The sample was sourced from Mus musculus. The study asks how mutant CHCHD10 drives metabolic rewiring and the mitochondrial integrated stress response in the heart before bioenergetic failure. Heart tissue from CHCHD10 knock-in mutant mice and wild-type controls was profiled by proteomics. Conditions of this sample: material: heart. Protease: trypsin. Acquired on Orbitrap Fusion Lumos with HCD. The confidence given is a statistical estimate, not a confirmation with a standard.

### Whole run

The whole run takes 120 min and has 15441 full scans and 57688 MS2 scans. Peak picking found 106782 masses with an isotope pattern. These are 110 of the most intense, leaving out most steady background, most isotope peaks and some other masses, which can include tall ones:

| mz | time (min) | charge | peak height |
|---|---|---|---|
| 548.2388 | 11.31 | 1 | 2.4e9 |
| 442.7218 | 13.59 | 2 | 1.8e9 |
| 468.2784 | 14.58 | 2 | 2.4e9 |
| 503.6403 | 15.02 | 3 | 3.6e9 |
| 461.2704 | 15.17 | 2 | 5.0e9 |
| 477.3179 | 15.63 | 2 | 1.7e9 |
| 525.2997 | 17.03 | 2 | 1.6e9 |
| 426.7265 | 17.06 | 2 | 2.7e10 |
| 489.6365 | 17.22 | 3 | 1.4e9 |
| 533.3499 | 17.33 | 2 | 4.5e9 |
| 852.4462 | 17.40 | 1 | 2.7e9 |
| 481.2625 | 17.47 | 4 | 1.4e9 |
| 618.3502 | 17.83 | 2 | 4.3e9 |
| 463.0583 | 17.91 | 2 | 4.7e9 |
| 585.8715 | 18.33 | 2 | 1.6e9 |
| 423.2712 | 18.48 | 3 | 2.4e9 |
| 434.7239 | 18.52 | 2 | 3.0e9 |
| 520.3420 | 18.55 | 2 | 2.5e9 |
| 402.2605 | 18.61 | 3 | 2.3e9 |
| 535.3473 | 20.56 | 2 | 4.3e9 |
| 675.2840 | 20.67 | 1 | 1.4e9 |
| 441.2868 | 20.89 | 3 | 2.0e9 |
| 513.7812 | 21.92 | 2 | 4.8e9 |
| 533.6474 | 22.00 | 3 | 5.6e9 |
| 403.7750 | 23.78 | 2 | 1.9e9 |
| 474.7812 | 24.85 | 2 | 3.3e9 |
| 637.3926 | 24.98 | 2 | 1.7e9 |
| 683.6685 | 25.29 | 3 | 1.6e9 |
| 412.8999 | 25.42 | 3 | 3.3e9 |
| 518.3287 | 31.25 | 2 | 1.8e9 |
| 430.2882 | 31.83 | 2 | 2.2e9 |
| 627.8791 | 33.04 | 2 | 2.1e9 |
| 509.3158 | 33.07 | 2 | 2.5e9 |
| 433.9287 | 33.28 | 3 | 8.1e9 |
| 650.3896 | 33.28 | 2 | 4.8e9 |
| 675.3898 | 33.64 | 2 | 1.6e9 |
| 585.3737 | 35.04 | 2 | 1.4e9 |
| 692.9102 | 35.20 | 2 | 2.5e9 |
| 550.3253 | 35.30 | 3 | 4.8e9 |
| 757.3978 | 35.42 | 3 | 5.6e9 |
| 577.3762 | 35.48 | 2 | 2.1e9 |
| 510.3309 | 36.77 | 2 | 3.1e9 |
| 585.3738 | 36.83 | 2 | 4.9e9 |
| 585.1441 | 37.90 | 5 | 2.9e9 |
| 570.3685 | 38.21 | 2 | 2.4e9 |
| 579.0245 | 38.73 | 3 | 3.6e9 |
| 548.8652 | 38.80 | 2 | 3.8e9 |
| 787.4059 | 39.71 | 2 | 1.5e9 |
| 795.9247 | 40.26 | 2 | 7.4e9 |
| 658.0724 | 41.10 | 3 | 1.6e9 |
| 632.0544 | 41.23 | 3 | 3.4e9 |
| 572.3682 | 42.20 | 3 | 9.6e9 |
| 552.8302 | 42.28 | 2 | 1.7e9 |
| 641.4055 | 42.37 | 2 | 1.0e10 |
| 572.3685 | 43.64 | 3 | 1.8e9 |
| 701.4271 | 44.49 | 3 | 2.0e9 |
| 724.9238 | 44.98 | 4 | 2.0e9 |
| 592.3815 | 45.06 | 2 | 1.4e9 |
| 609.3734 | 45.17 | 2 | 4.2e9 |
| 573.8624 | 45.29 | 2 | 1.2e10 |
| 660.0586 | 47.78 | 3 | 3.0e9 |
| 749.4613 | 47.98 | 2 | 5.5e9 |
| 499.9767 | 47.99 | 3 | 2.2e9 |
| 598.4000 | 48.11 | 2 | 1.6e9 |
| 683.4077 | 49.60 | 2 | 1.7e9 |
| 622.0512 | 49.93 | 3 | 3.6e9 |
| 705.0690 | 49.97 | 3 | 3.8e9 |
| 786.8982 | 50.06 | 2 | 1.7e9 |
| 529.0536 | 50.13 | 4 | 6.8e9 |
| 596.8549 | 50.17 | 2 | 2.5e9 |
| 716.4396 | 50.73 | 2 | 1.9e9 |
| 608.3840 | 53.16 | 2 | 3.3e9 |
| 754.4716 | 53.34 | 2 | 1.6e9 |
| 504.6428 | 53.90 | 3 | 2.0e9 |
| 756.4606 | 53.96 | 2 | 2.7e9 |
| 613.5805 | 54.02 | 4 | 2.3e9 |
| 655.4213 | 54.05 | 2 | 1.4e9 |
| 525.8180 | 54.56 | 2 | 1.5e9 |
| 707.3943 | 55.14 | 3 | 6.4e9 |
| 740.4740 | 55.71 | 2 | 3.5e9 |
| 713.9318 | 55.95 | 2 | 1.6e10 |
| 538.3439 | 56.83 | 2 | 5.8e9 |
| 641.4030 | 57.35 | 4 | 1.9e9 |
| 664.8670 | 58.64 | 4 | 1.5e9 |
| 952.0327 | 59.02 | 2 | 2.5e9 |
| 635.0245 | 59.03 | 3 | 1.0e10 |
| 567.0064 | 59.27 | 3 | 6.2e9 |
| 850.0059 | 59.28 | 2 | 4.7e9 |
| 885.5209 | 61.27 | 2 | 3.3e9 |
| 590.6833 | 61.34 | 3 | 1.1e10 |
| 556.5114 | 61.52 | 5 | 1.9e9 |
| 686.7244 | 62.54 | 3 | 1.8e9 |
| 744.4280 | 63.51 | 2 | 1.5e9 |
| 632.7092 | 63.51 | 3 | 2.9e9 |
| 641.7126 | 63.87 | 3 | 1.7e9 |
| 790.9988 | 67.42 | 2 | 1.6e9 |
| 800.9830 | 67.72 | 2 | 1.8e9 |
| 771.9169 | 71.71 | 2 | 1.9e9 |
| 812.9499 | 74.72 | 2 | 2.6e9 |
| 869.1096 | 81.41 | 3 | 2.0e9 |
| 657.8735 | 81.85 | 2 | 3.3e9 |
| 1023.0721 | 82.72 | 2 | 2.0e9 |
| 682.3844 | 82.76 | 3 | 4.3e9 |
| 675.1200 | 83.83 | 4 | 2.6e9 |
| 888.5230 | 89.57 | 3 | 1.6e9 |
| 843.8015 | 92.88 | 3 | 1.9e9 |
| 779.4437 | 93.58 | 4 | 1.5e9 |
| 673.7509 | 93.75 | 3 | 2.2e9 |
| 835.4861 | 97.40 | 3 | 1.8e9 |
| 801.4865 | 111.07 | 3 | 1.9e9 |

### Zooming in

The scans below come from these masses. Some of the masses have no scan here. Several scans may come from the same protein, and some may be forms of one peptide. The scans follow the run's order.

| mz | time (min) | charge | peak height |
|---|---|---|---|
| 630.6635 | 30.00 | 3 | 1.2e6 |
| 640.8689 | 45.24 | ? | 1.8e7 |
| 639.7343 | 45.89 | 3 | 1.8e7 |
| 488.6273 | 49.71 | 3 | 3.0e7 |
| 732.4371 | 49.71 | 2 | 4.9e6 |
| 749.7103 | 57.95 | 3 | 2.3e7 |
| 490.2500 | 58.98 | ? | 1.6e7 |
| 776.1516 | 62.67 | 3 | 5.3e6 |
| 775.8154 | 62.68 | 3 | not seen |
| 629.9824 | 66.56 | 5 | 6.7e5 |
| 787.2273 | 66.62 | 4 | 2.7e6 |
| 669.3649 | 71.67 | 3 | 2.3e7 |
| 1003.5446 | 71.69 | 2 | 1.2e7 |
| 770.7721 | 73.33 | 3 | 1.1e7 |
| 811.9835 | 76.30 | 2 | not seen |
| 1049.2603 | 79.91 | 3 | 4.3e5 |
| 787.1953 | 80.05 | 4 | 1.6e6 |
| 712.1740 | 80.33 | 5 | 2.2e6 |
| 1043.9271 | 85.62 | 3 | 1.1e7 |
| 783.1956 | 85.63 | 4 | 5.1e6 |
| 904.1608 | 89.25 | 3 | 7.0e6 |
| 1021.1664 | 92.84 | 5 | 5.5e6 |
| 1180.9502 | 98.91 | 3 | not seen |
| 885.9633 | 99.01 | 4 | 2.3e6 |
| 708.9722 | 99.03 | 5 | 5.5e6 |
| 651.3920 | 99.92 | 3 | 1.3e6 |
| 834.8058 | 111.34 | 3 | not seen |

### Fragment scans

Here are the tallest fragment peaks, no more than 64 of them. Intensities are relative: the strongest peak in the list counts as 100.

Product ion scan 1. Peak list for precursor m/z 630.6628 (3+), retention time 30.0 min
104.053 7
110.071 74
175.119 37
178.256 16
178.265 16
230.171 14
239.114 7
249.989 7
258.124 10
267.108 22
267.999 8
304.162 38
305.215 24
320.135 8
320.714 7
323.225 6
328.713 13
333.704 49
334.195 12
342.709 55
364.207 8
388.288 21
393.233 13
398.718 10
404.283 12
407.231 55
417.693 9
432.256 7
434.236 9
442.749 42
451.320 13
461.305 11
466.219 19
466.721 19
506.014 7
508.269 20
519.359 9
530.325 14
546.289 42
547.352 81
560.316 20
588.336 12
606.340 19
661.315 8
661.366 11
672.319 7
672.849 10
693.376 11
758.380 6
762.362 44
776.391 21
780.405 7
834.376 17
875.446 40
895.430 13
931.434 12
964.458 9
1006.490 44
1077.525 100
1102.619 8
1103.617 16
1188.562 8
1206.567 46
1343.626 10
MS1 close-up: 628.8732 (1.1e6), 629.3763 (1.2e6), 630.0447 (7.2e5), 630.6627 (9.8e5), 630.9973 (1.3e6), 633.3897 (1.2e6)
Assignment: NK[TMTpro]HEAMITDLEER [0.99]
Ion assignments:
ion	m/z
imm M	104.053
imm H	110.071
y(1)+	175.119
HE-CO internal	239.114
HE internal	267.108
y(2)+	304.162
intact tag	305.215
b(3)-H2O++	333.704
b(3)-NH3++	334.195
b(3)++	342.709
b(4)-NH3++	398.718
b(4)++	407.231
b(5)-NH3++	434.236
b(5)++	442.749
b(6)++	508.269
a(2)+	519.359
b(2)-NH3+	530.325
y(4)+	546.289
b(2)+	547.352
y(5)+	661.315
y(11)++	672.319
b(9)++	672.849
y(6)+	762.362
y(7)+	875.446
y(8)+	1006.490
y(9)+	1077.525
y(10)-H2O+	1188.562
y(10)+	1206.567
y(11)+	1343.626

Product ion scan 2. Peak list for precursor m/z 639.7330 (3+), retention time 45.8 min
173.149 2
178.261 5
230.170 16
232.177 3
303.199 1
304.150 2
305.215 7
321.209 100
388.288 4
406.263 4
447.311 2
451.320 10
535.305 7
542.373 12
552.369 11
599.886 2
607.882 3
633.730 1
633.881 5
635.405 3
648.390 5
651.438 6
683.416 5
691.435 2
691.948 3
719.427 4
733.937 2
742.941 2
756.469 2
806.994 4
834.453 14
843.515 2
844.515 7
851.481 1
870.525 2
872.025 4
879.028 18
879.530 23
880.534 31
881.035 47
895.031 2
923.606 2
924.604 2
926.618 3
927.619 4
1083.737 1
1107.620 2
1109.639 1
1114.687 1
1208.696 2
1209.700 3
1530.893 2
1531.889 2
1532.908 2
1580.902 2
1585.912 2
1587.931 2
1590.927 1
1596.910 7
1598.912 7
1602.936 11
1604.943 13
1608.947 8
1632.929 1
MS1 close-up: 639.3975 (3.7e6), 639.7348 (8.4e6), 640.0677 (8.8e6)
Assignment: [TMTpro]-TELADK[TMTpro]VTK[TMTpro] [0.99]
Ion assignments:
ion	m/z
intact tag	305.215
b(1)+	406.263
y(1)+	451.320
b(2)+	535.305
y(4)++	542.373
y(2)+	552.369
y(5)++	599.886
parent-H2O+++	633.730
b(6)++	633.881
y(6)++	635.405
b(3)+	648.390
y(3)+	651.438
b(7)++	683.416
a(4)+	691.435
y(7)++	691.948
b(4)+	719.427
b(8)++	733.937
y(8)++	756.469
b(5)+	834.453
y(4)+	1083.737

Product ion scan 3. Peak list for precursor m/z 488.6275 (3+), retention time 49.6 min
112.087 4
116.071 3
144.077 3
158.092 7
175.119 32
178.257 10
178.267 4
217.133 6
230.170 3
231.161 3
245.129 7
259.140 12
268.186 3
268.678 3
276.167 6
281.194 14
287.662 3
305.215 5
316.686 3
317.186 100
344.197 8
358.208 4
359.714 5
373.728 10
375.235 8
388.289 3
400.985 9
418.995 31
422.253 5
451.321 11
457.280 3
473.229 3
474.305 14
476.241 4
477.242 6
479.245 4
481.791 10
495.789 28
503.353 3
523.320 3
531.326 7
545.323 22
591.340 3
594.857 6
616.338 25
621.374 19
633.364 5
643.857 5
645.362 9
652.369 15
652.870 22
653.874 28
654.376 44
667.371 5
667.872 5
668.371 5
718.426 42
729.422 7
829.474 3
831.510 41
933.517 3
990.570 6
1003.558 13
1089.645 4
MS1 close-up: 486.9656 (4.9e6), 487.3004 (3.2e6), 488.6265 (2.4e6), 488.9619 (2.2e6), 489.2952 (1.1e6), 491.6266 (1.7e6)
Assignment: [TMTpro]-RGDLPFVVTR [0.99]
Ion assignments:
ion	m/z
imm R-NH3	112.087
y(1)-NH3+	158.092
y(1)+	175.119
PF-CO internal	217.133
b(1)++	231.161
PF internal	245.129
y(2)-NH3+	259.140
y(2)+	276.167
intact tag	305.215
b(3)++	317.186
PFV internal	344.197
y(3)-NH3+	358.208
y(6)++	359.714
b(4)++	373.728
y(3)+	375.235
b(5)++	422.253
y(4)-NH3+	457.280
y(4)+	474.305
b(6)++	495.789
b(7)++	545.323
b(8)++	594.857
b(3)-NH3+	616.338
y(5)+	621.374
b(3)+	633.364
y(6)+	718.426
b(4)-NH3+	729.422
y(7)+	831.510
b(6)+	990.570
y(9)+	1003.558
b(7)+	1089.645

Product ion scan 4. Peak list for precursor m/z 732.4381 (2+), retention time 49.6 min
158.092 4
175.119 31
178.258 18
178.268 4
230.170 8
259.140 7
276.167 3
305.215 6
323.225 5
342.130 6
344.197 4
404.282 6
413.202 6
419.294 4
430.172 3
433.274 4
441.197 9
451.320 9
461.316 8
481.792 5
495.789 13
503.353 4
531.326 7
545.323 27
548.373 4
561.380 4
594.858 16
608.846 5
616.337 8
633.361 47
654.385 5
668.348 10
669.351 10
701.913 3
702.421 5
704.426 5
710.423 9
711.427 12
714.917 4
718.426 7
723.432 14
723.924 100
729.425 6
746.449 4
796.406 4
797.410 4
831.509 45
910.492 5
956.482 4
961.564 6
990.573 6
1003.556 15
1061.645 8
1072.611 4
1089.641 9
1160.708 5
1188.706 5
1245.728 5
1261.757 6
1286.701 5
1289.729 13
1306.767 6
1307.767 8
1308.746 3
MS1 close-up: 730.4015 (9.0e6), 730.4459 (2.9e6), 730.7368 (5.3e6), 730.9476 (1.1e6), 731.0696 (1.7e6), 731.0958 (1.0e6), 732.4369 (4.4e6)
The same neutral mass as scan 3, at another charge and at about the same time. Shared peaks include that scan's b(7)+, b(7)++, b(8)++, y(1)+, y(2)+, y(6)+, y(7)+ and y(9)+.
Assignment: [TMTpro]-RGDLPFVVTR [0.99]
Ion assignments:
ion	m/z
y(1)-NH3+	158.092
y(1)+	175.119
y(2)-NH3+	259.140
y(2)+	276.167
intact tag	305.215
PFV internal	344.197
b(1)+	461.316
b(6)++	495.789
b(7)++	545.323
b(8)++	594.858
b(3)-NH3+	616.337
b(3)+	633.361
y(6)+	718.426
parent-H2O++	723.432
parent-NH3++	723.924
b(4)-NH3+	729.425
b(4)+	746.449
y(7)+	831.509
b(6)+	990.573
y(9)+	1003.556
a(7)+	1061.645
b(7)-NH3+	1072.611
b(7)+	1089.641
a(8)+	1160.708
b(8)+	1188.706

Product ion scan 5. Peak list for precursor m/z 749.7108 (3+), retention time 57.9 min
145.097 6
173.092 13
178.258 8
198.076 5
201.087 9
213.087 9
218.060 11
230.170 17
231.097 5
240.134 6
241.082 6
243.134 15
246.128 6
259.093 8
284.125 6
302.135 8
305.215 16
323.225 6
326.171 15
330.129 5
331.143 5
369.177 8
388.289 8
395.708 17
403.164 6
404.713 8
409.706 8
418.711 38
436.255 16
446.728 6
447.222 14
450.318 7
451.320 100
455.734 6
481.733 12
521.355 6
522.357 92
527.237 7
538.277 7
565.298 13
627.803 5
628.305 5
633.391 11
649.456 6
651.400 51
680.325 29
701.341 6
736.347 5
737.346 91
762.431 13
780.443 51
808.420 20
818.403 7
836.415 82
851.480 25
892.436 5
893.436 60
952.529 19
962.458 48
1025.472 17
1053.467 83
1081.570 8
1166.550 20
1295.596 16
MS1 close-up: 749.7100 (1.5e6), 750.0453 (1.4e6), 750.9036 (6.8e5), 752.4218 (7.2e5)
Assignment: [TMTpro]-MEDGVGC[Carbamidomethyl]LETAEEAK[TMTpro] [0.99]
Ion assignments:
ion	m/z
TA-CO internal	145.097
TA internal	173.092
AE internal	201.087
ET-H2O internal	213.087
GC[Carbamidomethyl] internal	218.060
ET internal	231.097
EE-H2O internal	241.082
LE internal	243.134
EE internal	259.093
ETA-H2O internal	284.125
ETA internal	302.135
intact tag	305.215
AEE internal	330.129
GC[Carbamidomethyl]L internal	331.143
C[Carbamidomethyl]LE internal	403.164
b(1)+	436.255
y(1)+	451.320
y(2)+	522.357
b(2)+	565.298
y(3)-H2O+	633.391
y(3)+	651.400
b(3)+	680.325
b(4)+	737.346
y(4)-H2O+	762.431
y(4)+	780.443
a(5)+	808.420
b(5)-H2O+	818.403
b(5)+	836.415
y(5)+	851.480
b(6)+	893.436
y(6)+	952.529
a(7)+	1025.472
b(7)+	1053.467
y(7)+	1081.570
b(8)+	1166.550
b(9)+	1295.596

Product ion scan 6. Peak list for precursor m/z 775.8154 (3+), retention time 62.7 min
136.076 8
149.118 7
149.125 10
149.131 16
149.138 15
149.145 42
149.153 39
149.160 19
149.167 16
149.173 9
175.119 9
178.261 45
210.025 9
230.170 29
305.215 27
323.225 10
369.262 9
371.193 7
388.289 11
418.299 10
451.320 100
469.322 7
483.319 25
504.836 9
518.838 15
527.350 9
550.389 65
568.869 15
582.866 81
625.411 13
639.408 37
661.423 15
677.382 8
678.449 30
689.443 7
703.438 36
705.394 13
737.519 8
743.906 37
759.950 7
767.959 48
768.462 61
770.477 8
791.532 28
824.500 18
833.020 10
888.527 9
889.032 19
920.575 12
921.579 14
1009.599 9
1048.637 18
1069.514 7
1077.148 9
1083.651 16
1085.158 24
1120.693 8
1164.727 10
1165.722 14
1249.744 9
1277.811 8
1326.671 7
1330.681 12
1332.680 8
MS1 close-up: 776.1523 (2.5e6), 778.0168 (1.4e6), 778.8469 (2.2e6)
Assignment: [TMTpro]-K[TMTpro]VEAQLQELQVK[TMTpro] [0.99]
Ion assignments:
ion	m/z
intact tag	305.215
b(1)++	369.262
LQE internal	371.193
y(1)+	451.320
b(3)++	483.319
b(4)++	518.838
y(2)+	550.389
b(5)++	582.866
b(6)++	639.408
y(3)-NH3+	661.423
y(3)+	678.449
b(7)++	703.438
b(1)+	737.519
b(8)++	767.959
b(8)++ 13C	768.462
y(4)+	791.532
b(9)++	824.500
b(10)++	888.527
b(10)++ 13C	889.032
y(5)+	920.575
y(6)+	1048.637
b(5)+	1164.727
b(5)+ 13C	1165.722
b(6)+	1277.811

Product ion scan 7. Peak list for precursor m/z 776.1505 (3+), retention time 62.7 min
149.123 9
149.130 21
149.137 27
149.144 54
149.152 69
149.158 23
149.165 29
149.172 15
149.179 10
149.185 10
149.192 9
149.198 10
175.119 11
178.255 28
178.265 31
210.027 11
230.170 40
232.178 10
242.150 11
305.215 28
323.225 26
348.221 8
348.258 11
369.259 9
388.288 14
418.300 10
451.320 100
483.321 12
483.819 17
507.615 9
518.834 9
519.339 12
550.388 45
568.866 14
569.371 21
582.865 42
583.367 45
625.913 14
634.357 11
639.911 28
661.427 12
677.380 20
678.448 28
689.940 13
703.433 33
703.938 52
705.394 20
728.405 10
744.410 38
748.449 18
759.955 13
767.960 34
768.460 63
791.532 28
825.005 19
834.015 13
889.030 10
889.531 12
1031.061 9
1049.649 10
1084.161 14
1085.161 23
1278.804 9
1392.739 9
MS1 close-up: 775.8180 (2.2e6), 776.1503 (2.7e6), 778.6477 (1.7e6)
Compared with scan 6, this peptide measures about 1.01 Da heavier. The peaks in common include that scan's b(1)++, b(3)++, b(4)++, y(1)+, y(2)+, y(3)+ and y(4)+. Moved by the same mass, divided by the ion's charge: scan 6's b(5)++ to 583.367, b(6)+ to 1278.804, b(6)++ to 639.911, b(7)++ to 703.938, b(8)++ to 768.460.
Assignment: [TMTpro]-K[TMTpro]VEAQ[Deamidated]LQELQVK[TMTpro] [0.85]
Ion assignments:
ion	m/z
intact tag	305.215
b(1)++	369.259
y(1)+	451.320
b(3)++	483.321
b(4)++	518.834
b(4)++ 13C	519.339
y(2)+	550.388
b(5)++	583.367
b(6)++	639.911
y(3)-NH3+	661.427
y(3)+	678.448
b(7)++	703.938
b(8)-NH3++	759.955
b(8)++	768.460
y(4)+	791.532
b(9)++	825.005
b(10)++	889.030
b(10)++ 13C	889.531
b(6)+	1278.804

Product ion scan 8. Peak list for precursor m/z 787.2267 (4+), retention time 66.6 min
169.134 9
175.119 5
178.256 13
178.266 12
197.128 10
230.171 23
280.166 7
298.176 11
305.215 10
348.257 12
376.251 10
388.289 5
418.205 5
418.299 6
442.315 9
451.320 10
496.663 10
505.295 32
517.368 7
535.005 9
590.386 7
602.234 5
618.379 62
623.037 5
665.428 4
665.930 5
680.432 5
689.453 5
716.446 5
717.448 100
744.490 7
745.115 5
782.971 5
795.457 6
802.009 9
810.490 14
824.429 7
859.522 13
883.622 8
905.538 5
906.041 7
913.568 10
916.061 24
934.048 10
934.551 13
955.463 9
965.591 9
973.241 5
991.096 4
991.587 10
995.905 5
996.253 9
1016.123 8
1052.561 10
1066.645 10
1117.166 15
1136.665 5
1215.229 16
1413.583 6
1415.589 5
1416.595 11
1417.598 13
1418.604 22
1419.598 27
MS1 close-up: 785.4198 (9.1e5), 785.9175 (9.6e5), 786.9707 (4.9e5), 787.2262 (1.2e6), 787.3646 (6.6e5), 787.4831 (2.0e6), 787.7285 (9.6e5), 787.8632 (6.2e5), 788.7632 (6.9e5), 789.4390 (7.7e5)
Assignment: [TMTpro]-AEIVPVTTTVLDDK[TMTpro]GDK[TMTpro]K[TMTpro] [0.99]
Ion assignments:
ion	m/z
VP-CO internal	169.134
VP internal	197.128
PVT-H2O internal	280.166
PVT internal	298.176
intact tag	305.215
a(1)+	348.257
b(1)+	376.251
y(2)++	442.315
y(1)+	451.320
y(5)+++	496.663
b(2)+	505.295
y(6)+++	535.005
a(3)+	590.386
b(3)+	618.379
a(4)+	689.453
b(4)+	717.448
y(5)++	744.490
y(12)+++	745.115
parent-NH3++++	782.971
y(6)++	802.009
y(14)+++	810.490
y(7)++	859.522
y(2)+	883.622
b(6)+	913.568
y(8)++	916.061
y(9)++	965.591
y(10)++	1016.123
y(11)++	1066.645
y(12)++	1117.166
y(14)++	1215.229

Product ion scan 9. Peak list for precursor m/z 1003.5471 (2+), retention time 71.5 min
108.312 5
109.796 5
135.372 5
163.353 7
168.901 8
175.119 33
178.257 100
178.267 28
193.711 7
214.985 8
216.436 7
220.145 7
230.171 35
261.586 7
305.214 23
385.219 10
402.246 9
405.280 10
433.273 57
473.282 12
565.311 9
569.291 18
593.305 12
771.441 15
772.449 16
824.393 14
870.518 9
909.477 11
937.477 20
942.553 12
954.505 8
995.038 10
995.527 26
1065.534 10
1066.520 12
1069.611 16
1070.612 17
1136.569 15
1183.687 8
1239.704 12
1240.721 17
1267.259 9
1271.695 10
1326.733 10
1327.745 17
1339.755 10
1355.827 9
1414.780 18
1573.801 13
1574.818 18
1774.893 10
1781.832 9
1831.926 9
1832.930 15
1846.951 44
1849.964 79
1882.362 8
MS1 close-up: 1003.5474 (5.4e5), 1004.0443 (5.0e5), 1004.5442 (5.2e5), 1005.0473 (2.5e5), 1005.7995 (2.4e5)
Assignment: [TMTpro]-QC[Carbamidomethyl]SSGLQAVANIAGGIR [0.99]
Ion assignments:
ion	m/z
y(1)+	175.119
intact tag	305.214
y(4)-NH3+	385.219
y(4)+	402.246
a(1)+	405.280
b(1)+	433.273
y(5)+	473.282
a(2)+	565.311
b(2)+	593.305
y(8)+	771.441
b(5)+	824.393
y(9)+	870.518
a(6)+	909.477
b(6)+	937.477
parent-NH3++	995.038
b(7)+	1065.534
y(11)+	1069.611
y(11)+ 13C	1070.612
b(8)+	1136.569
y(13)+	1239.704
y(14)+	1326.733
y(16)+	1573.801

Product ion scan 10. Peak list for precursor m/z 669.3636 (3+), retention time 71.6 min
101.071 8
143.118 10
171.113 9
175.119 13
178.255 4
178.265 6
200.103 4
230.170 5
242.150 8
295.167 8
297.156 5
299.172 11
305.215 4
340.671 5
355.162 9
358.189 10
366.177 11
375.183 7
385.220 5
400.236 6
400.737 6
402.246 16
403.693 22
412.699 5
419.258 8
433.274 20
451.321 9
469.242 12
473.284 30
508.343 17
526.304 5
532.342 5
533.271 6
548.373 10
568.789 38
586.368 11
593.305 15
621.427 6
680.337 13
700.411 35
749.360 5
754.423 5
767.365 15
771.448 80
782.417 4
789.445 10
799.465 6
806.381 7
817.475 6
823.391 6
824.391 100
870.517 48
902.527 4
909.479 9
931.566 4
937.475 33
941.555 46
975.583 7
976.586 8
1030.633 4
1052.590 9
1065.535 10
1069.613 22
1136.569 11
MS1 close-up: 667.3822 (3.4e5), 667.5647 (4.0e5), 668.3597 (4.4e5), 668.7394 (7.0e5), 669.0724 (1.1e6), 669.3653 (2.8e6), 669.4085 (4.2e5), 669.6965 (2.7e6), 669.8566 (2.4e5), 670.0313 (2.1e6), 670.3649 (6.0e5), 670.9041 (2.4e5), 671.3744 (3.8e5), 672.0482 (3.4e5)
Same neutral mass as scan 9, at another charge and at about the same time. The peaks in common include scan 9's b(7)+, b(8)+, y(1)+, y(4)+, y(5)+, y(8)+, y(9)+ and y(11)+.
Assignment: [TMTpro]-QC[Carbamidomethyl]SSGLQAVANIAGGIR [0.99]
Ion assignments:
ion	m/z
imm Q	101.071
GL-CO internal	143.118
GL internal	171.113
y(1)+	175.119
QA internal	200.103
LQ internal	242.150
GLQ internal	299.172
intact tag	305.215
y(4)-NH3+	385.220
y(4)+	402.246
b(1)+	433.274
y(5)+	473.284
y(6)+	586.368
b(2)+	593.305
b(3)+	680.337
y(7)+	700.411
b(4)-H2O+	749.360
y(8)-NH3+	754.423
b(4)+	767.365
y(8)+	771.448
b(5)-H2O+	806.381
b(5)+	824.391
y(9)+	870.517
a(6)+	909.479
b(6)+	937.475
y(10)+	941.555
y(11)-NH3+	1052.590
b(7)+	1065.535
y(11)+	1069.613
b(8)+	1136.569

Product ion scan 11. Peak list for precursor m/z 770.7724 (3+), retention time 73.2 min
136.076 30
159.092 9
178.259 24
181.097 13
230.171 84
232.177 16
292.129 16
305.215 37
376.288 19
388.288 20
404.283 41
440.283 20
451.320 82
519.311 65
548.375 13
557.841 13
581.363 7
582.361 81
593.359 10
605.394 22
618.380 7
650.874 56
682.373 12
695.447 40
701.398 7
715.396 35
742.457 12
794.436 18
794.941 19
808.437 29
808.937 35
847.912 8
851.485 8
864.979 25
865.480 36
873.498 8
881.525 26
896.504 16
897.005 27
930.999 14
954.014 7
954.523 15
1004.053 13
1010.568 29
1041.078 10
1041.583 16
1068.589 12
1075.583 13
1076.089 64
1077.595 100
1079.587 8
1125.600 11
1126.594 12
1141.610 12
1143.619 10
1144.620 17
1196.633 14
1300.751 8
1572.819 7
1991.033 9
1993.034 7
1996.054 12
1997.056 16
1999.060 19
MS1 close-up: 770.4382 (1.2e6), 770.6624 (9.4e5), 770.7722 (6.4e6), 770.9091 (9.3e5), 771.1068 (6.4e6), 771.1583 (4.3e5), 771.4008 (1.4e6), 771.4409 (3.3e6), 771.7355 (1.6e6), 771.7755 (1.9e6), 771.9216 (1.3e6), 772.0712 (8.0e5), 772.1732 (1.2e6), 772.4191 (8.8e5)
Assignment: [TMTpro]-VDYK[TMTpro]ADEWLMK[TMTpro] [0.99]
Ion assignments:
ion	m/z
imm Y	136.076
imm W	159.092
intact tag	305.215
a(1)+	376.288
b(1)+	404.283
y(1)+	451.320
b(2)+	519.311
b(4)++	557.841
y(2)+	582.361
b(5)++	593.359
b(6)++	650.874
b(3)+	682.373
y(3)+	695.447
b(7)++	715.396
b(8)++	808.437
b(8)++ 13C	808.937
b(9)++	864.979
b(9)++ 13C	865.480
y(4)+	881.525
y(9)++	896.504
y(9)++ 13C	897.005
y(10)++	954.014
y(10)++ 13C	954.523
y(5)+	1010.568
y(6)+	1125.600
y(6)+ 13C	1126.594
y(7)+	1196.633
b(6)+	1300.751

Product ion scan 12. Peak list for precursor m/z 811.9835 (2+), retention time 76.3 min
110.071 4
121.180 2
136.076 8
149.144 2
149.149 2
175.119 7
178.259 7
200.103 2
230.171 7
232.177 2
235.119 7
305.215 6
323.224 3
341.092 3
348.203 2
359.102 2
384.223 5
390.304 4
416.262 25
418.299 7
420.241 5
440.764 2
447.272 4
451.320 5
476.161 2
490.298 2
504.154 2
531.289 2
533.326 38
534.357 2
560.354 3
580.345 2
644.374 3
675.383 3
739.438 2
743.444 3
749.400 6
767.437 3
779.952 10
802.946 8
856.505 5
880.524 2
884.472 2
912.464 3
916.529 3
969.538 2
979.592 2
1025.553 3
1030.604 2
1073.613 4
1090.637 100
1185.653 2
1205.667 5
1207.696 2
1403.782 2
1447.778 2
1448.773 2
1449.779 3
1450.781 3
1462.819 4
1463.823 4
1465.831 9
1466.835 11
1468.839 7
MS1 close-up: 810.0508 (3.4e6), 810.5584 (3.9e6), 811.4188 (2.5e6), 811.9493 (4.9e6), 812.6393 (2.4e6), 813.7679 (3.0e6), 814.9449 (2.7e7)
Assignment: [TMTpro]-LDPHLVLDQLR [0.99]
Ion assignments:
ion	m/z
imm H	110.071
y(1)+	175.119
PH internal	235.119
intact tag	305.215
PHL internal	348.203
a(1)+	390.304
y(3)+	416.262
b(1)+	418.299
b(5)++	440.764
PHLV internal	447.272
b(6)++	490.298
y(4)+	531.289
b(2)+	533.326
PHLVL internal	560.354
y(5)+	644.374
PHLVLD internal	675.383
a(4)+	739.438
y(6)+	743.444
b(4)+	767.437
b(5)+	880.524
b(6)+	979.592
y(9)-NH3+	1073.613
y(9)+	1090.637
y(10)+	1205.667
b(8)+	1207.696

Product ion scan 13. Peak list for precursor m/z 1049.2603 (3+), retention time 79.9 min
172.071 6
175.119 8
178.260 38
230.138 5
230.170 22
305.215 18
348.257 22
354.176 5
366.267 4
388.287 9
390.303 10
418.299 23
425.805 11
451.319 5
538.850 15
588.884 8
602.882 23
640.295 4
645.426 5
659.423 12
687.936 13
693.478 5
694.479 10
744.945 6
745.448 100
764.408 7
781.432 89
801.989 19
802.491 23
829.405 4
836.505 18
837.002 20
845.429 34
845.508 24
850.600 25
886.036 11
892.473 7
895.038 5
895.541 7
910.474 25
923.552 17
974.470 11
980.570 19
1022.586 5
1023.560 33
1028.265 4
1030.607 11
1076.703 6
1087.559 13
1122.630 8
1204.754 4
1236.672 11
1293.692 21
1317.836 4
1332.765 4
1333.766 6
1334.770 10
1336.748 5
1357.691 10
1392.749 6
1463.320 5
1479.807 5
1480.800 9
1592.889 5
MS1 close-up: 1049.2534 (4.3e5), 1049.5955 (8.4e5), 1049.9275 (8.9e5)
Assignment: [TMTpro]-LK[TMTpro]PEQLGDISVGNVLEPGAGAVM[Oxidation]AR [0.99]
Ion assignments:
ion	m/z
GN internal	172.071
y(1)+	175.119
intact tag	305.215
PGAGA internal	354.176
a(1)+	390.303
b(1)+	418.299
b(2)++	425.805
b(4)++	538.850
b(5)++	602.882
PEQLGD internal	640.295
b(6)++	659.423
b(7)++	687.936
b(8)++	745.448
y(9)-CH4SO+	781.432
b(9)++	801.989
b(9)++ 13C	802.491
b(10)-H2O++	836.505
b(10)-H2O++ 13C	837.002
y(9)+	845.429
b(10)++	845.508
b(2)+	850.600
b(11)-H2O++	886.036
b(11)++	895.038
b(11)++ 13C	895.541
y(10)-CH4SO+	910.474
b(12)++	923.552
y(10)+	974.470
b(13)++	980.570
y(11)-CH4SO+	1023.560
b(4)+	1076.703
y(11)+	1087.559
y(12)-CH4SO+	1122.630
b(5)+	1204.754
y(13)-CH4SO+	1236.672
y(14)-CH4SO+	1293.692
b(6)+	1317.836
y(14)+	1357.691

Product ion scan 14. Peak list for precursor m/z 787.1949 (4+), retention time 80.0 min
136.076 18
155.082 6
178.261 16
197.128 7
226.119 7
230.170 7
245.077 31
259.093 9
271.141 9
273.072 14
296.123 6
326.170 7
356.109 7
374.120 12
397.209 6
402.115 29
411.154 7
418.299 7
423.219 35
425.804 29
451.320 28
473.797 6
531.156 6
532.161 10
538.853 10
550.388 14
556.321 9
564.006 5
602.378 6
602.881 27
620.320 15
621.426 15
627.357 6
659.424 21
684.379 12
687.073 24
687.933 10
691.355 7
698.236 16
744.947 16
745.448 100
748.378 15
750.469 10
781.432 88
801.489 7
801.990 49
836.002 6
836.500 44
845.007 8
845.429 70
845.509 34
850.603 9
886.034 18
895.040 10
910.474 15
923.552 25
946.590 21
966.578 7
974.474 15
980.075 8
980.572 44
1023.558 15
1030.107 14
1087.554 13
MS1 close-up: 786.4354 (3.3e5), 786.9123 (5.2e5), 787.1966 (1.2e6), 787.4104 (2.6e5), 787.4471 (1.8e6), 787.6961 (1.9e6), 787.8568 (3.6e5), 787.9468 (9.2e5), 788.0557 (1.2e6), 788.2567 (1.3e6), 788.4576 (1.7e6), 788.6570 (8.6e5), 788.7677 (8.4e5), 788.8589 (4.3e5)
The same neutral mass as scan 13, at another charge and at about the same time. Recurring here: scan 13's b(9)++, b(10)++, b(11)++, b(12)++, b(13)++, y(9)+, y(10)+ and y(11)+.
Assignment: [TMTpro]-LK[TMTpro]PEQLGDISVGNVLEPGAGAVM[Oxidation]AR [0.99]
Ion assignments:
ion	m/z
PG internal	155.082
PGA internal	226.119
VGN internal	271.141
LEPG internal	397.209
b(1)+	418.299
y(9)++	423.219
b(2)++	425.804
b(4)++	538.853
y(6)-CH4SO+	556.321
b(5)++	602.881
y(6)+	620.320
y(7)-CH4SO+	627.357
b(6)++	659.424
y(8)-CH4SO+	684.379
b(7)++	687.933
y(7)+	691.355
b(8)++	745.448
y(8)+	748.378
y(9)-CH4SO+	781.432
b(9)++	801.990
b(10)-H2O++	836.500
y(9)+	845.429
b(10)++	845.509
b(2)+	850.603
b(11)-H2O++	886.034
b(11)++	895.040
y(10)-CH4SO+	910.474
b(12)++	923.552
y(10)+	974.474
b(13)++	980.572
y(11)-CH4SO+	1023.558
b(14)++	1030.107
y(11)+	1087.554

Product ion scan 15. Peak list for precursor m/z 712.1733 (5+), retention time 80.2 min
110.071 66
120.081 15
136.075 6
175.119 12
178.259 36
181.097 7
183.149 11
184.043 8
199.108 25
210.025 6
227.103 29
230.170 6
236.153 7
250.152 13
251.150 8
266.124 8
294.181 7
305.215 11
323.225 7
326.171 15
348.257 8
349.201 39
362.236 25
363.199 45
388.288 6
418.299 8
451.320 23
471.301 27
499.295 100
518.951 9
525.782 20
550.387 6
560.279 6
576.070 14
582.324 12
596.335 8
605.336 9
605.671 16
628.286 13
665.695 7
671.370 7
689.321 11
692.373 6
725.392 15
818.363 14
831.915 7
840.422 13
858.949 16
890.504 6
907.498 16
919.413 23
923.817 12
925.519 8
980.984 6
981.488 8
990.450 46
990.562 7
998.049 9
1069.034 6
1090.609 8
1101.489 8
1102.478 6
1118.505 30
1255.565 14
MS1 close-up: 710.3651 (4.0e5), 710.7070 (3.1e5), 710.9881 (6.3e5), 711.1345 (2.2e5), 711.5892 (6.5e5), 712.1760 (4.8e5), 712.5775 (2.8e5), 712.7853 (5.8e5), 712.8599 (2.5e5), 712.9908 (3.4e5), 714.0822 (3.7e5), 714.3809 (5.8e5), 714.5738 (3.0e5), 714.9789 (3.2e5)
Assignment: [TMTpro]-GHPEPLDLHLGM[Oxidation]FLPTLLHQATEEQQER [0.99]
Ion assignments:
ion	m/z
imm H	110.071
imm F	120.081
y(1)+	175.119
PT-H2O internal	181.097
PT internal	199.108
PE internal	227.103
b(2)++	250.152
LH internal	251.150
HQ internal	266.124
intact tag	305.215
PLD internal	326.171
b(1)+	362.236
b(4)++	363.199
a(2)+	471.301
b(2)+	499.295
b(7)++	525.782
y(4)+	560.279
b(8)++	582.324
y(10)++	628.286
y(5)+	689.321
b(4)+	725.392
y(6)+	818.363
y(14)-NH3++	831.915
y(14)++	840.422
y(7)+	919.413
y(8)+	990.450
y(9)-NH3+	1101.489
y(9)+	1118.505
y(10)+	1255.565

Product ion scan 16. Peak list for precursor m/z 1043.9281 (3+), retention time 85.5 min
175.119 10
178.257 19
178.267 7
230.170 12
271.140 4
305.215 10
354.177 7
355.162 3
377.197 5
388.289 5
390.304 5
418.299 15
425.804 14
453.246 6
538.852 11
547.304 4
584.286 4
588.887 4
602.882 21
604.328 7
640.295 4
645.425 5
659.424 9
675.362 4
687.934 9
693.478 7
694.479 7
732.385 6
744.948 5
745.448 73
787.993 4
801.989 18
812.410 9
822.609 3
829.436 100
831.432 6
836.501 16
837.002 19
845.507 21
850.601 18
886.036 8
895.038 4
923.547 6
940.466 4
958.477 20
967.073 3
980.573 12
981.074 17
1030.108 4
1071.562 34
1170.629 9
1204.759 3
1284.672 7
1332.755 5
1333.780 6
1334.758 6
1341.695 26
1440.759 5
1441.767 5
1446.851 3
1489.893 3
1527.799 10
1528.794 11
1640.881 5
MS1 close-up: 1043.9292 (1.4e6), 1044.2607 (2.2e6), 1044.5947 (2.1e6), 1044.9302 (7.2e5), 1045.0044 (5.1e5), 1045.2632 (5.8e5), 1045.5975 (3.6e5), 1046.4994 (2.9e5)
Relative to scan 14, this peptide measures about 15.99 Da lighter. The peaks in common include scan 14's b(7)++, b(8)++, b(9)++, b(10)++, b(11)++, b(12)++, b(13)++ and b(14)++. Moved by the same mass: that scan's y(6)+ to 604.328, y(7)+ to 675.362, y(8)+ to 732.385, y(9)+ to 829.436, y(10)+ to 958.477.
Assignment: [TMTpro]-LK[TMTpro]PEQLGDISVGNVLEPGAGAVMAR [0.99]
Ion assignments:
ion	m/z
y(1)+	175.119
VGN internal	271.140
intact tag	305.215
PGAGA internal	354.177
PEQ internal	355.162
y(3)+	377.197
a(1)+	390.304
b(1)+	418.299
b(2)++	425.804
PGAGAV internal	453.246
b(4)++	538.852
y(5)+	547.304
b(5)++	602.882
y(6)+	604.328
PEQLGD internal	640.295
b(6)++	659.424
y(7)+	675.362
b(7)++	687.934
y(8)+	732.385
b(8)++	745.448
b(9)++	801.989
y(9)-NH3+	812.410
a(2)+	822.609
y(9)+	829.436
b(10)-H2O++	836.501
b(10)-H2O++ 13C	837.002
b(10)++	845.507
b(2)+	850.601
b(11)-H2O++	886.036
b(11)++	895.038
b(12)++	923.547
y(10)-H2O+	940.466
y(10)+	958.477
b(13)++	980.573
b(13)++ 13C	981.074
b(14)++	1030.108
y(11)+	1071.562
y(12)+	1170.629
b(5)+	1204.759
y(13)+	1284.672
y(14)+	1341.695
y(15)+	1440.759
y(15)+ 13C	1441.767
b(8)+	1489.893
y(16)+	1527.799
y(16)+ 13C	1528.794
y(17)+	1640.881

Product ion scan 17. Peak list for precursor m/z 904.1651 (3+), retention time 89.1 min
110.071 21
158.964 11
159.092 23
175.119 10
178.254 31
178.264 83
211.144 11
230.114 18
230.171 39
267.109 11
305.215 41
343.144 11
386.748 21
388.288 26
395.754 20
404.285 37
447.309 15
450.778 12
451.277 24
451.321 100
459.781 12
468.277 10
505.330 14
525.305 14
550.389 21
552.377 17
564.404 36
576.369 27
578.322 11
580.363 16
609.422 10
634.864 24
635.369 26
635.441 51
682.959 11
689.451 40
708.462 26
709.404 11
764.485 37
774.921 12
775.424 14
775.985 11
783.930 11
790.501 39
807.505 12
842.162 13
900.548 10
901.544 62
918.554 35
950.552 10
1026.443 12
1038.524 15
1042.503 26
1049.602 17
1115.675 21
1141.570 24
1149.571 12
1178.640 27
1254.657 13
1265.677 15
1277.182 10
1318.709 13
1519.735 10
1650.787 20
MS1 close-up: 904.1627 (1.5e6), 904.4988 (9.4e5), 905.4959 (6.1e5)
Assignment: [TMTpro]-VTALTQMESAC[Carbamidomethyl]VTIHEALK[TMTpro] [0.99]
Ion assignments:
ion	m/z
imm H	110.071
TQ internal	230.114
HE internal	267.109
intact tag	305.215
b(1)+	404.285
y(5)++	451.277
y(1)+	451.321
b(2)+	505.330
y(2)+	564.404
b(3)+	576.369
y(3)+	635.441
b(4)+	689.451
y(4)+	764.485
b(5)+	790.501
b(6)-H2O+	900.548
y(5)+	901.544
b(6)+	918.554
b(16)++	1038.524
b(7)+	1049.602
y(7)+	1115.675
b(8)+	1178.640
b(9)+	1265.677
b(10)-H2O+	1318.709
Probable second peptide in the scan: [TMTpro]-YTEQSEVIGNFTSQLSAVK[TMTpro], 3+, precursor 903.83. Ions: y(2)+ 550.389, y(4)+ 708.462, b(6)+ 1042.503, b(7)+ 1141.570, b(8)+ 1254.657

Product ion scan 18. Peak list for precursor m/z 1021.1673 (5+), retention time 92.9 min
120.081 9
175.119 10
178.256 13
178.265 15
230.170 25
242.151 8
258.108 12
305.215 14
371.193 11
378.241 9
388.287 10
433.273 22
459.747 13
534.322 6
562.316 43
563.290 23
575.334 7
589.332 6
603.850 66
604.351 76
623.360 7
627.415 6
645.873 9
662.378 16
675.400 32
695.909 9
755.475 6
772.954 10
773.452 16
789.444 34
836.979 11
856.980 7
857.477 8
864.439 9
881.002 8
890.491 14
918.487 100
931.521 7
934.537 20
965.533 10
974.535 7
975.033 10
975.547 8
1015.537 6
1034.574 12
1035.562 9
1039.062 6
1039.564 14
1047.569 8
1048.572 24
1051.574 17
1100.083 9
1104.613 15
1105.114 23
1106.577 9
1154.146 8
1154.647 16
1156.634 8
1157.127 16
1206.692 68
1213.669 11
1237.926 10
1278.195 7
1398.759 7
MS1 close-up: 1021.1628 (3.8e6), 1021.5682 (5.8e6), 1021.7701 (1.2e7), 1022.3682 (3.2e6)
Assignment: [TMTpro]-QELNEPPK[TMTpro]QSTSFLVLQEILESDGK[TMTpro]GDPNK[TMTpro]PSGFR [0.99]
Ion assignments:
ion	m/z
imm F	120.081
y(1)+	175.119
LQ internal	242.151
QE internal	258.108
intact tag	305.215
LQE internal	371.193
b(1)+	433.273
a(2)+	534.322
b(2)+	562.316
y(5)+	563.290
y(8)++	603.850
y(11)+++	604.351
y(12)+++	623.360
PPK[TMTpro] internal	627.415
DGK[TMTpro]G internal	662.378
b(3)+	675.400
PPK[TMTpro]Q internal	755.475
b(8)++	772.954
b(8)++ 13C	773.452
b(4)+	789.444
b(9)++	836.979
a(5)+	890.491
b(5)+	918.487
y(12)++	934.537
y(21)+++	965.533
b(12)++	974.535
b(12)++ 13C	975.033
b(6)+	1015.537
y(14)++	1035.562
b(13)-H2O++	1039.062
b(13)-NH3++	1039.564
y(15)++	1100.083
b(14)++	1104.613
b(14)++ 13C	1105.114
b(15)++	1154.146
b(15)++ 13C	1154.647
y(16)++	1156.634
y(16)++ 13C	1157.127
y(8)+	1206.692

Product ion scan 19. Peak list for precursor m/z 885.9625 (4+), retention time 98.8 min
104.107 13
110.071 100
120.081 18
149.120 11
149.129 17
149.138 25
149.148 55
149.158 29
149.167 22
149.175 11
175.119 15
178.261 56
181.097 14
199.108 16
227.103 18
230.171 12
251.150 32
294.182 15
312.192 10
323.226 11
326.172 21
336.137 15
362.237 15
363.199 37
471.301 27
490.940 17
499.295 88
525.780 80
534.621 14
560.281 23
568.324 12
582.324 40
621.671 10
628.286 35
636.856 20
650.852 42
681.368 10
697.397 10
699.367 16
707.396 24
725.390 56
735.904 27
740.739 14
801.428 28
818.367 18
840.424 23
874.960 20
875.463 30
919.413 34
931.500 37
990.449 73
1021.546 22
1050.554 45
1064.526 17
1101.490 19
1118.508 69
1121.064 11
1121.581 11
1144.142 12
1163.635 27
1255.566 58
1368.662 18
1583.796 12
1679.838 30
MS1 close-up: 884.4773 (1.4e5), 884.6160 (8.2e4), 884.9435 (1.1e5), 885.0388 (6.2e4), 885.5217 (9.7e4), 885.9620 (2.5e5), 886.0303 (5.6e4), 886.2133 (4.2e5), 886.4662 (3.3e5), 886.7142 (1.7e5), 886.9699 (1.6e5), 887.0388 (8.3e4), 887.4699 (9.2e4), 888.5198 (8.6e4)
Relative to scan 15, the neutral mass is about 16.01 Da lighter. The peaks in common include scan 15's y(4)+, y(6)+, y(7)+, y(8)+, y(9)+, y(10)+, y(10)++ and y(14)++.
Assignment: [TMTpro]-GHPEPLDLHLGMFLPTLLHQATEEQQER [0.99]
Ion assignments:
ion	m/z
imm H	110.071
imm F	120.081
y(1)+	175.119
PT-H2O internal	181.097
PT internal	199.108
PE internal	227.103
LH internal	251.150
LPT-H2O internal	294.182
LPT internal	312.192
PLD internal	326.172
GMF internal	336.137
b(1)+	362.237
b(4)++	363.199
a(2)+	471.301
b(11)+++	490.940
b(2)+	499.295
b(7)++	525.780
b(12)+++	534.621
y(4)+	560.281
b(8)++	582.324
y(10)++	628.286
b(9)++	650.852
a(4)+	697.397
b(10)++	707.396
b(4)+	725.390
b(11)++	735.904
b(12)++	801.428
y(6)+	818.367
y(14)++	840.424
b(13)++	874.960
b(13)++ 13C	875.463
y(7)+	919.413
b(14)++	931.500
y(8)+	990.449
b(16)-H2O++	1021.546
b(7)+	1050.554
y(18)++	1064.526
y(9)-NH3+	1101.490
y(9)+	1118.508
y(19)++	1121.064
b(8)+	1163.635
y(10)+	1255.566
y(11)+	1368.662
y(14)+	1679.838

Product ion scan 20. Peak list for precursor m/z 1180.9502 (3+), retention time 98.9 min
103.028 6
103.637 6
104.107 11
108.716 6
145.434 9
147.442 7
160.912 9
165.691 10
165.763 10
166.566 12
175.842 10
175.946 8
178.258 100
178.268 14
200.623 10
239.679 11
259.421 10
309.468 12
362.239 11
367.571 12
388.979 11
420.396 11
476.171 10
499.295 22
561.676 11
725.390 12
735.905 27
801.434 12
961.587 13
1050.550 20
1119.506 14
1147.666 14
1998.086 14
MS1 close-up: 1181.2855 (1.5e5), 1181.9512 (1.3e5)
Same neutral mass as scan 19, at another charge and at about the same time. Recurring here: that scan's b(1)+, b(2)+, b(4)+, b(7)+, b(11)++ and b(12)++.
Assignment: [TMTpro]-GHPEPLDLHLGMFLPTLLHQATEEQQER [0.60]
Ion assignments:
ion	m/z
b(1)+	362.239
b(2)+	499.295
b(4)+	725.390
b(11)++	735.905
b(12)++	801.434
b(7)+	1050.550

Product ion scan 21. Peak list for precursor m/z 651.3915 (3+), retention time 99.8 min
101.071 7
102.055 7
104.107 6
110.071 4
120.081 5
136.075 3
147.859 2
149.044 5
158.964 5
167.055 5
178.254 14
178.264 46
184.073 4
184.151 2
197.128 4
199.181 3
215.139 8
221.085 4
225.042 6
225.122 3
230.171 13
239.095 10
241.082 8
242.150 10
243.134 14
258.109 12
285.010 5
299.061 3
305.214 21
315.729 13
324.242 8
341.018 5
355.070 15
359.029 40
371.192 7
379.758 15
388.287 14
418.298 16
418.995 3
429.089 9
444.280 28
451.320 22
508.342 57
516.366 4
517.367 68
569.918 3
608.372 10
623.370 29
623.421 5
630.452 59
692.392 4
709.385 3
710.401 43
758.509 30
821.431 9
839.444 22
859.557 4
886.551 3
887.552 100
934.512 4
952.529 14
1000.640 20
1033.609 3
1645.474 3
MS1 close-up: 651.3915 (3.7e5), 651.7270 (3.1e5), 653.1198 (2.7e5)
Assignment: [TMTpro]-LVLQEILESDGK[TMTpro] [0.99]
Ion assignments:
ion	m/z
imm Q	101.071
imm E	102.055
EI-CO internal	215.139
EI-H2O internal	225.122
LQ internal	242.150
EI internal	243.134
QE internal	258.109
intact tag	305.214
LQE internal	371.192
b(1)+	418.298
y(1)+	451.320
y(2)+	508.342
b(2)+	517.367
y(3)+	623.370
b(3)+	630.452
y(4)-H2O+	692.392
y(4)+	710.401
b(4)+	758.509
y(5)-H2O+	821.431
y(5)+	839.444
a(5)+	859.557
b(5)+	887.552
y(6)-H2O+	934.512
y(6)+	952.529
b(6)+	1000.640

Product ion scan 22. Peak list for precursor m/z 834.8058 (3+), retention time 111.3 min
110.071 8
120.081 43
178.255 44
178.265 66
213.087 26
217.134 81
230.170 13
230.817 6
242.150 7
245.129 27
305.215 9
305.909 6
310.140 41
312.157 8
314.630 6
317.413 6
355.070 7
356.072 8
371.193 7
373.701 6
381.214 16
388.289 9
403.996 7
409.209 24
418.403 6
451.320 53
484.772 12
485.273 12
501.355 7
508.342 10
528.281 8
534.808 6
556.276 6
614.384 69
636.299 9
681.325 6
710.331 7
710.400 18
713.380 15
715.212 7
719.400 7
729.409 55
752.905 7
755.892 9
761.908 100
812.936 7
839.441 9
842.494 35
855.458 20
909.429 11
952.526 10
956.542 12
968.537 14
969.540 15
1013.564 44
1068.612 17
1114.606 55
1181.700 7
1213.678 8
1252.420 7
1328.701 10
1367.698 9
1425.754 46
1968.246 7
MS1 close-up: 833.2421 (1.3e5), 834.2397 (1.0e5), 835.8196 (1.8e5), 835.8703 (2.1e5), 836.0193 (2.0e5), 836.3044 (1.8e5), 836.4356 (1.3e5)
Against scan 21, the neutral mass is about 550.24 Da heavier. The peaks in common include scan 21's y(1)+, y(2)+, y(4)+, y(5)+ and y(6)+. Shifted by that mass: that scan's b(1)+ to 968.537 (b(6)+ here).
Assignment: [TMTpro]-QSTSFLVLQEILESDGK[TMTpro] [0.90]
Ion assignments:
ion	m/z
imm F	120.081
intact tag	305.215
y(1)+	451.320
y(2)+	508.342
y(4)+	710.400
y(5)+	839.441
b(5)+	855.458
y(6)+	952.526
b(6)+	968.537
b(6)+ 13C	969.540

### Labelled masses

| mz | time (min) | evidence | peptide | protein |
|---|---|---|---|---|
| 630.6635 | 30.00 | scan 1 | NK[TMTpro]HEAMITDLEER | Myh9 |
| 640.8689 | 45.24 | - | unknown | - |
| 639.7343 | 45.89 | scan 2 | [TMTpro]-TELADK[TMTpro]VTK[TMTpro] | Myh9 |
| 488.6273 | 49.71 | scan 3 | [TMTpro]-RGDLPFVVTR | Myh9 |
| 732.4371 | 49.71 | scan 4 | [TMTpro]-RGDLPFVVTR | Myh9 |
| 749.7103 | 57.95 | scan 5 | [TMTpro]-MEDGVGC[Carbamidomethyl]LETAEEAK[TMTpro] | Myh9 |
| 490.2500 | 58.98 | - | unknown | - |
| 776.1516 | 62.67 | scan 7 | [TMTpro]-K[TMTpro]VEAQ[Deamidated]LQELQVK[TMTpro] | Myh9 |
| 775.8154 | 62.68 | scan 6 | [TMTpro]-K[TMTpro]VEAQLQELQVK[TMTpro] | Myh9 |
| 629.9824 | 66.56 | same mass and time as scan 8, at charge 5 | [TMTpro]-AEIVPVTTTVLDDK[TMTpro]GDK[TMTpro]K[TMTpro] | Acaa1a |
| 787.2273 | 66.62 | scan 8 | [TMTpro]-AEIVPVTTTVLDDK[TMTpro]GDK[TMTpro]K[TMTpro] | Acaa1a |
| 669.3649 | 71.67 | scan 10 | [TMTpro]-QC[Carbamidomethyl]SSGLQAVANIAGGIR | Acaa1a (or a close relative) |
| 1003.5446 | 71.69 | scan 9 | [TMTpro]-QC[Carbamidomethyl]SSGLQAVANIAGGIR | Acaa1a (or a close relative) |
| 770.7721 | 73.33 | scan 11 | [TMTpro]-VDYK[TMTpro]ADEWLMK[TMTpro] | Myh9 (or a close relative) |
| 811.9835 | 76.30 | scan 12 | [TMTpro]-LDPHLVLDQLR | Myh9 (or a close relative) |
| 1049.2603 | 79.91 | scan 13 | [TMTpro]-LK[TMTpro]PEQLGDISVGNVLEPGAGAVM[Oxidation]AR | Acaa1a |
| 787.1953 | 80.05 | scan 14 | [TMTpro]-LK[TMTpro]PEQLGDISVGNVLEPGAGAVM[Oxidation]AR | Acaa1a |
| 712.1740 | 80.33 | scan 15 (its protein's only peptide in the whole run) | [TMTpro]-GHPEPLDLHLGM[Oxidation]FLPTLLHQATEEQQER | Acyl-coenzyme A oxidase (Q8BW35) (rests on one peptide) |
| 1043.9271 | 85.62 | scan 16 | [TMTpro]-LK[TMTpro]PEQLGDISVGNVLEPGAGAVMAR | Acaa1a |
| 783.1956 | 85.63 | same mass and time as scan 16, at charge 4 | [TMTpro]-LK[TMTpro]PEQLGDISVGNVLEPGAGAVMAR | Acaa1a |
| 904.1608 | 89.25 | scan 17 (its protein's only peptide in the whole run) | [TMTpro]-VTALTQMESAC[Carbamidomethyl]VTIHEALK[TMTpro] | Tmed3 (rests on one peptide) |
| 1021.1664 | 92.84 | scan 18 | [TMTpro]-QELNEPPK[TMTpro]QSTSFLVLQEILESDGK[TMTpro]GDPNK[TMTpro]PSGFR | Pdlim1 |
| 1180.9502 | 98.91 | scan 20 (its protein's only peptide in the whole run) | [TMTpro]-GHPEPLDLHLGMFLPTLLHQATEEQQER (uncertain) | Acyl-coenzyme A oxidase (Q8BW35), if the peptide is right (rests on one peptide) |
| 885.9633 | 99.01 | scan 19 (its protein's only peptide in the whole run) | [TMTpro]-GHPEPLDLHLGMFLPTLLHQATEEQQER | Acyl-coenzyme A oxidase (Q8BW35) (rests on one peptide) |
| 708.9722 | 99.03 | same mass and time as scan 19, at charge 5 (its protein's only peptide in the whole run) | [TMTpro]-GHPEPLDLHLGMFLPTLLHQATEEQQER | Acyl-coenzyme A oxidase (Q8BW35) (rests on one peptide) |
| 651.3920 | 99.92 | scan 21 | [TMTpro]-LVLQEILESDGK[TMTpro] | Pdlim1 |
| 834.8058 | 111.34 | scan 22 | [TMTpro]-QSTSFLVLQEILESDGK[TMTpro] | Pdlim1 |

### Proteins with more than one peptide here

- Scans 1, 2, 3, 4, 5, 6, 7, 11 and 12: 7 peptides of Myosin-9 (Myh9, Q8VDD5). These scans cover residues 577-587, 683-693, 1023-1035, 1249-1260, 1269-1277, 1373-1387 and 1923-1932 of its 1960 residues. 2 of the peptides could also come from a close relative.
- Scans 8, 9, 10, 13, 14 and 16: 3 peptides of 3-ketoacyl-CoA thiolase A, peroxisomal (Acaa1a, Q921H8). These scans cover residues 78-102, 122-138 and 221-238 of its 424 residues. 1 of the peptides could also come from a close relative.
- Scans 18, 21 and 22: 3 peptides of PDZ and LIM domain protein 1 (Pdlim1, O70400). These scans cover residues 202-236 of its 327 residues.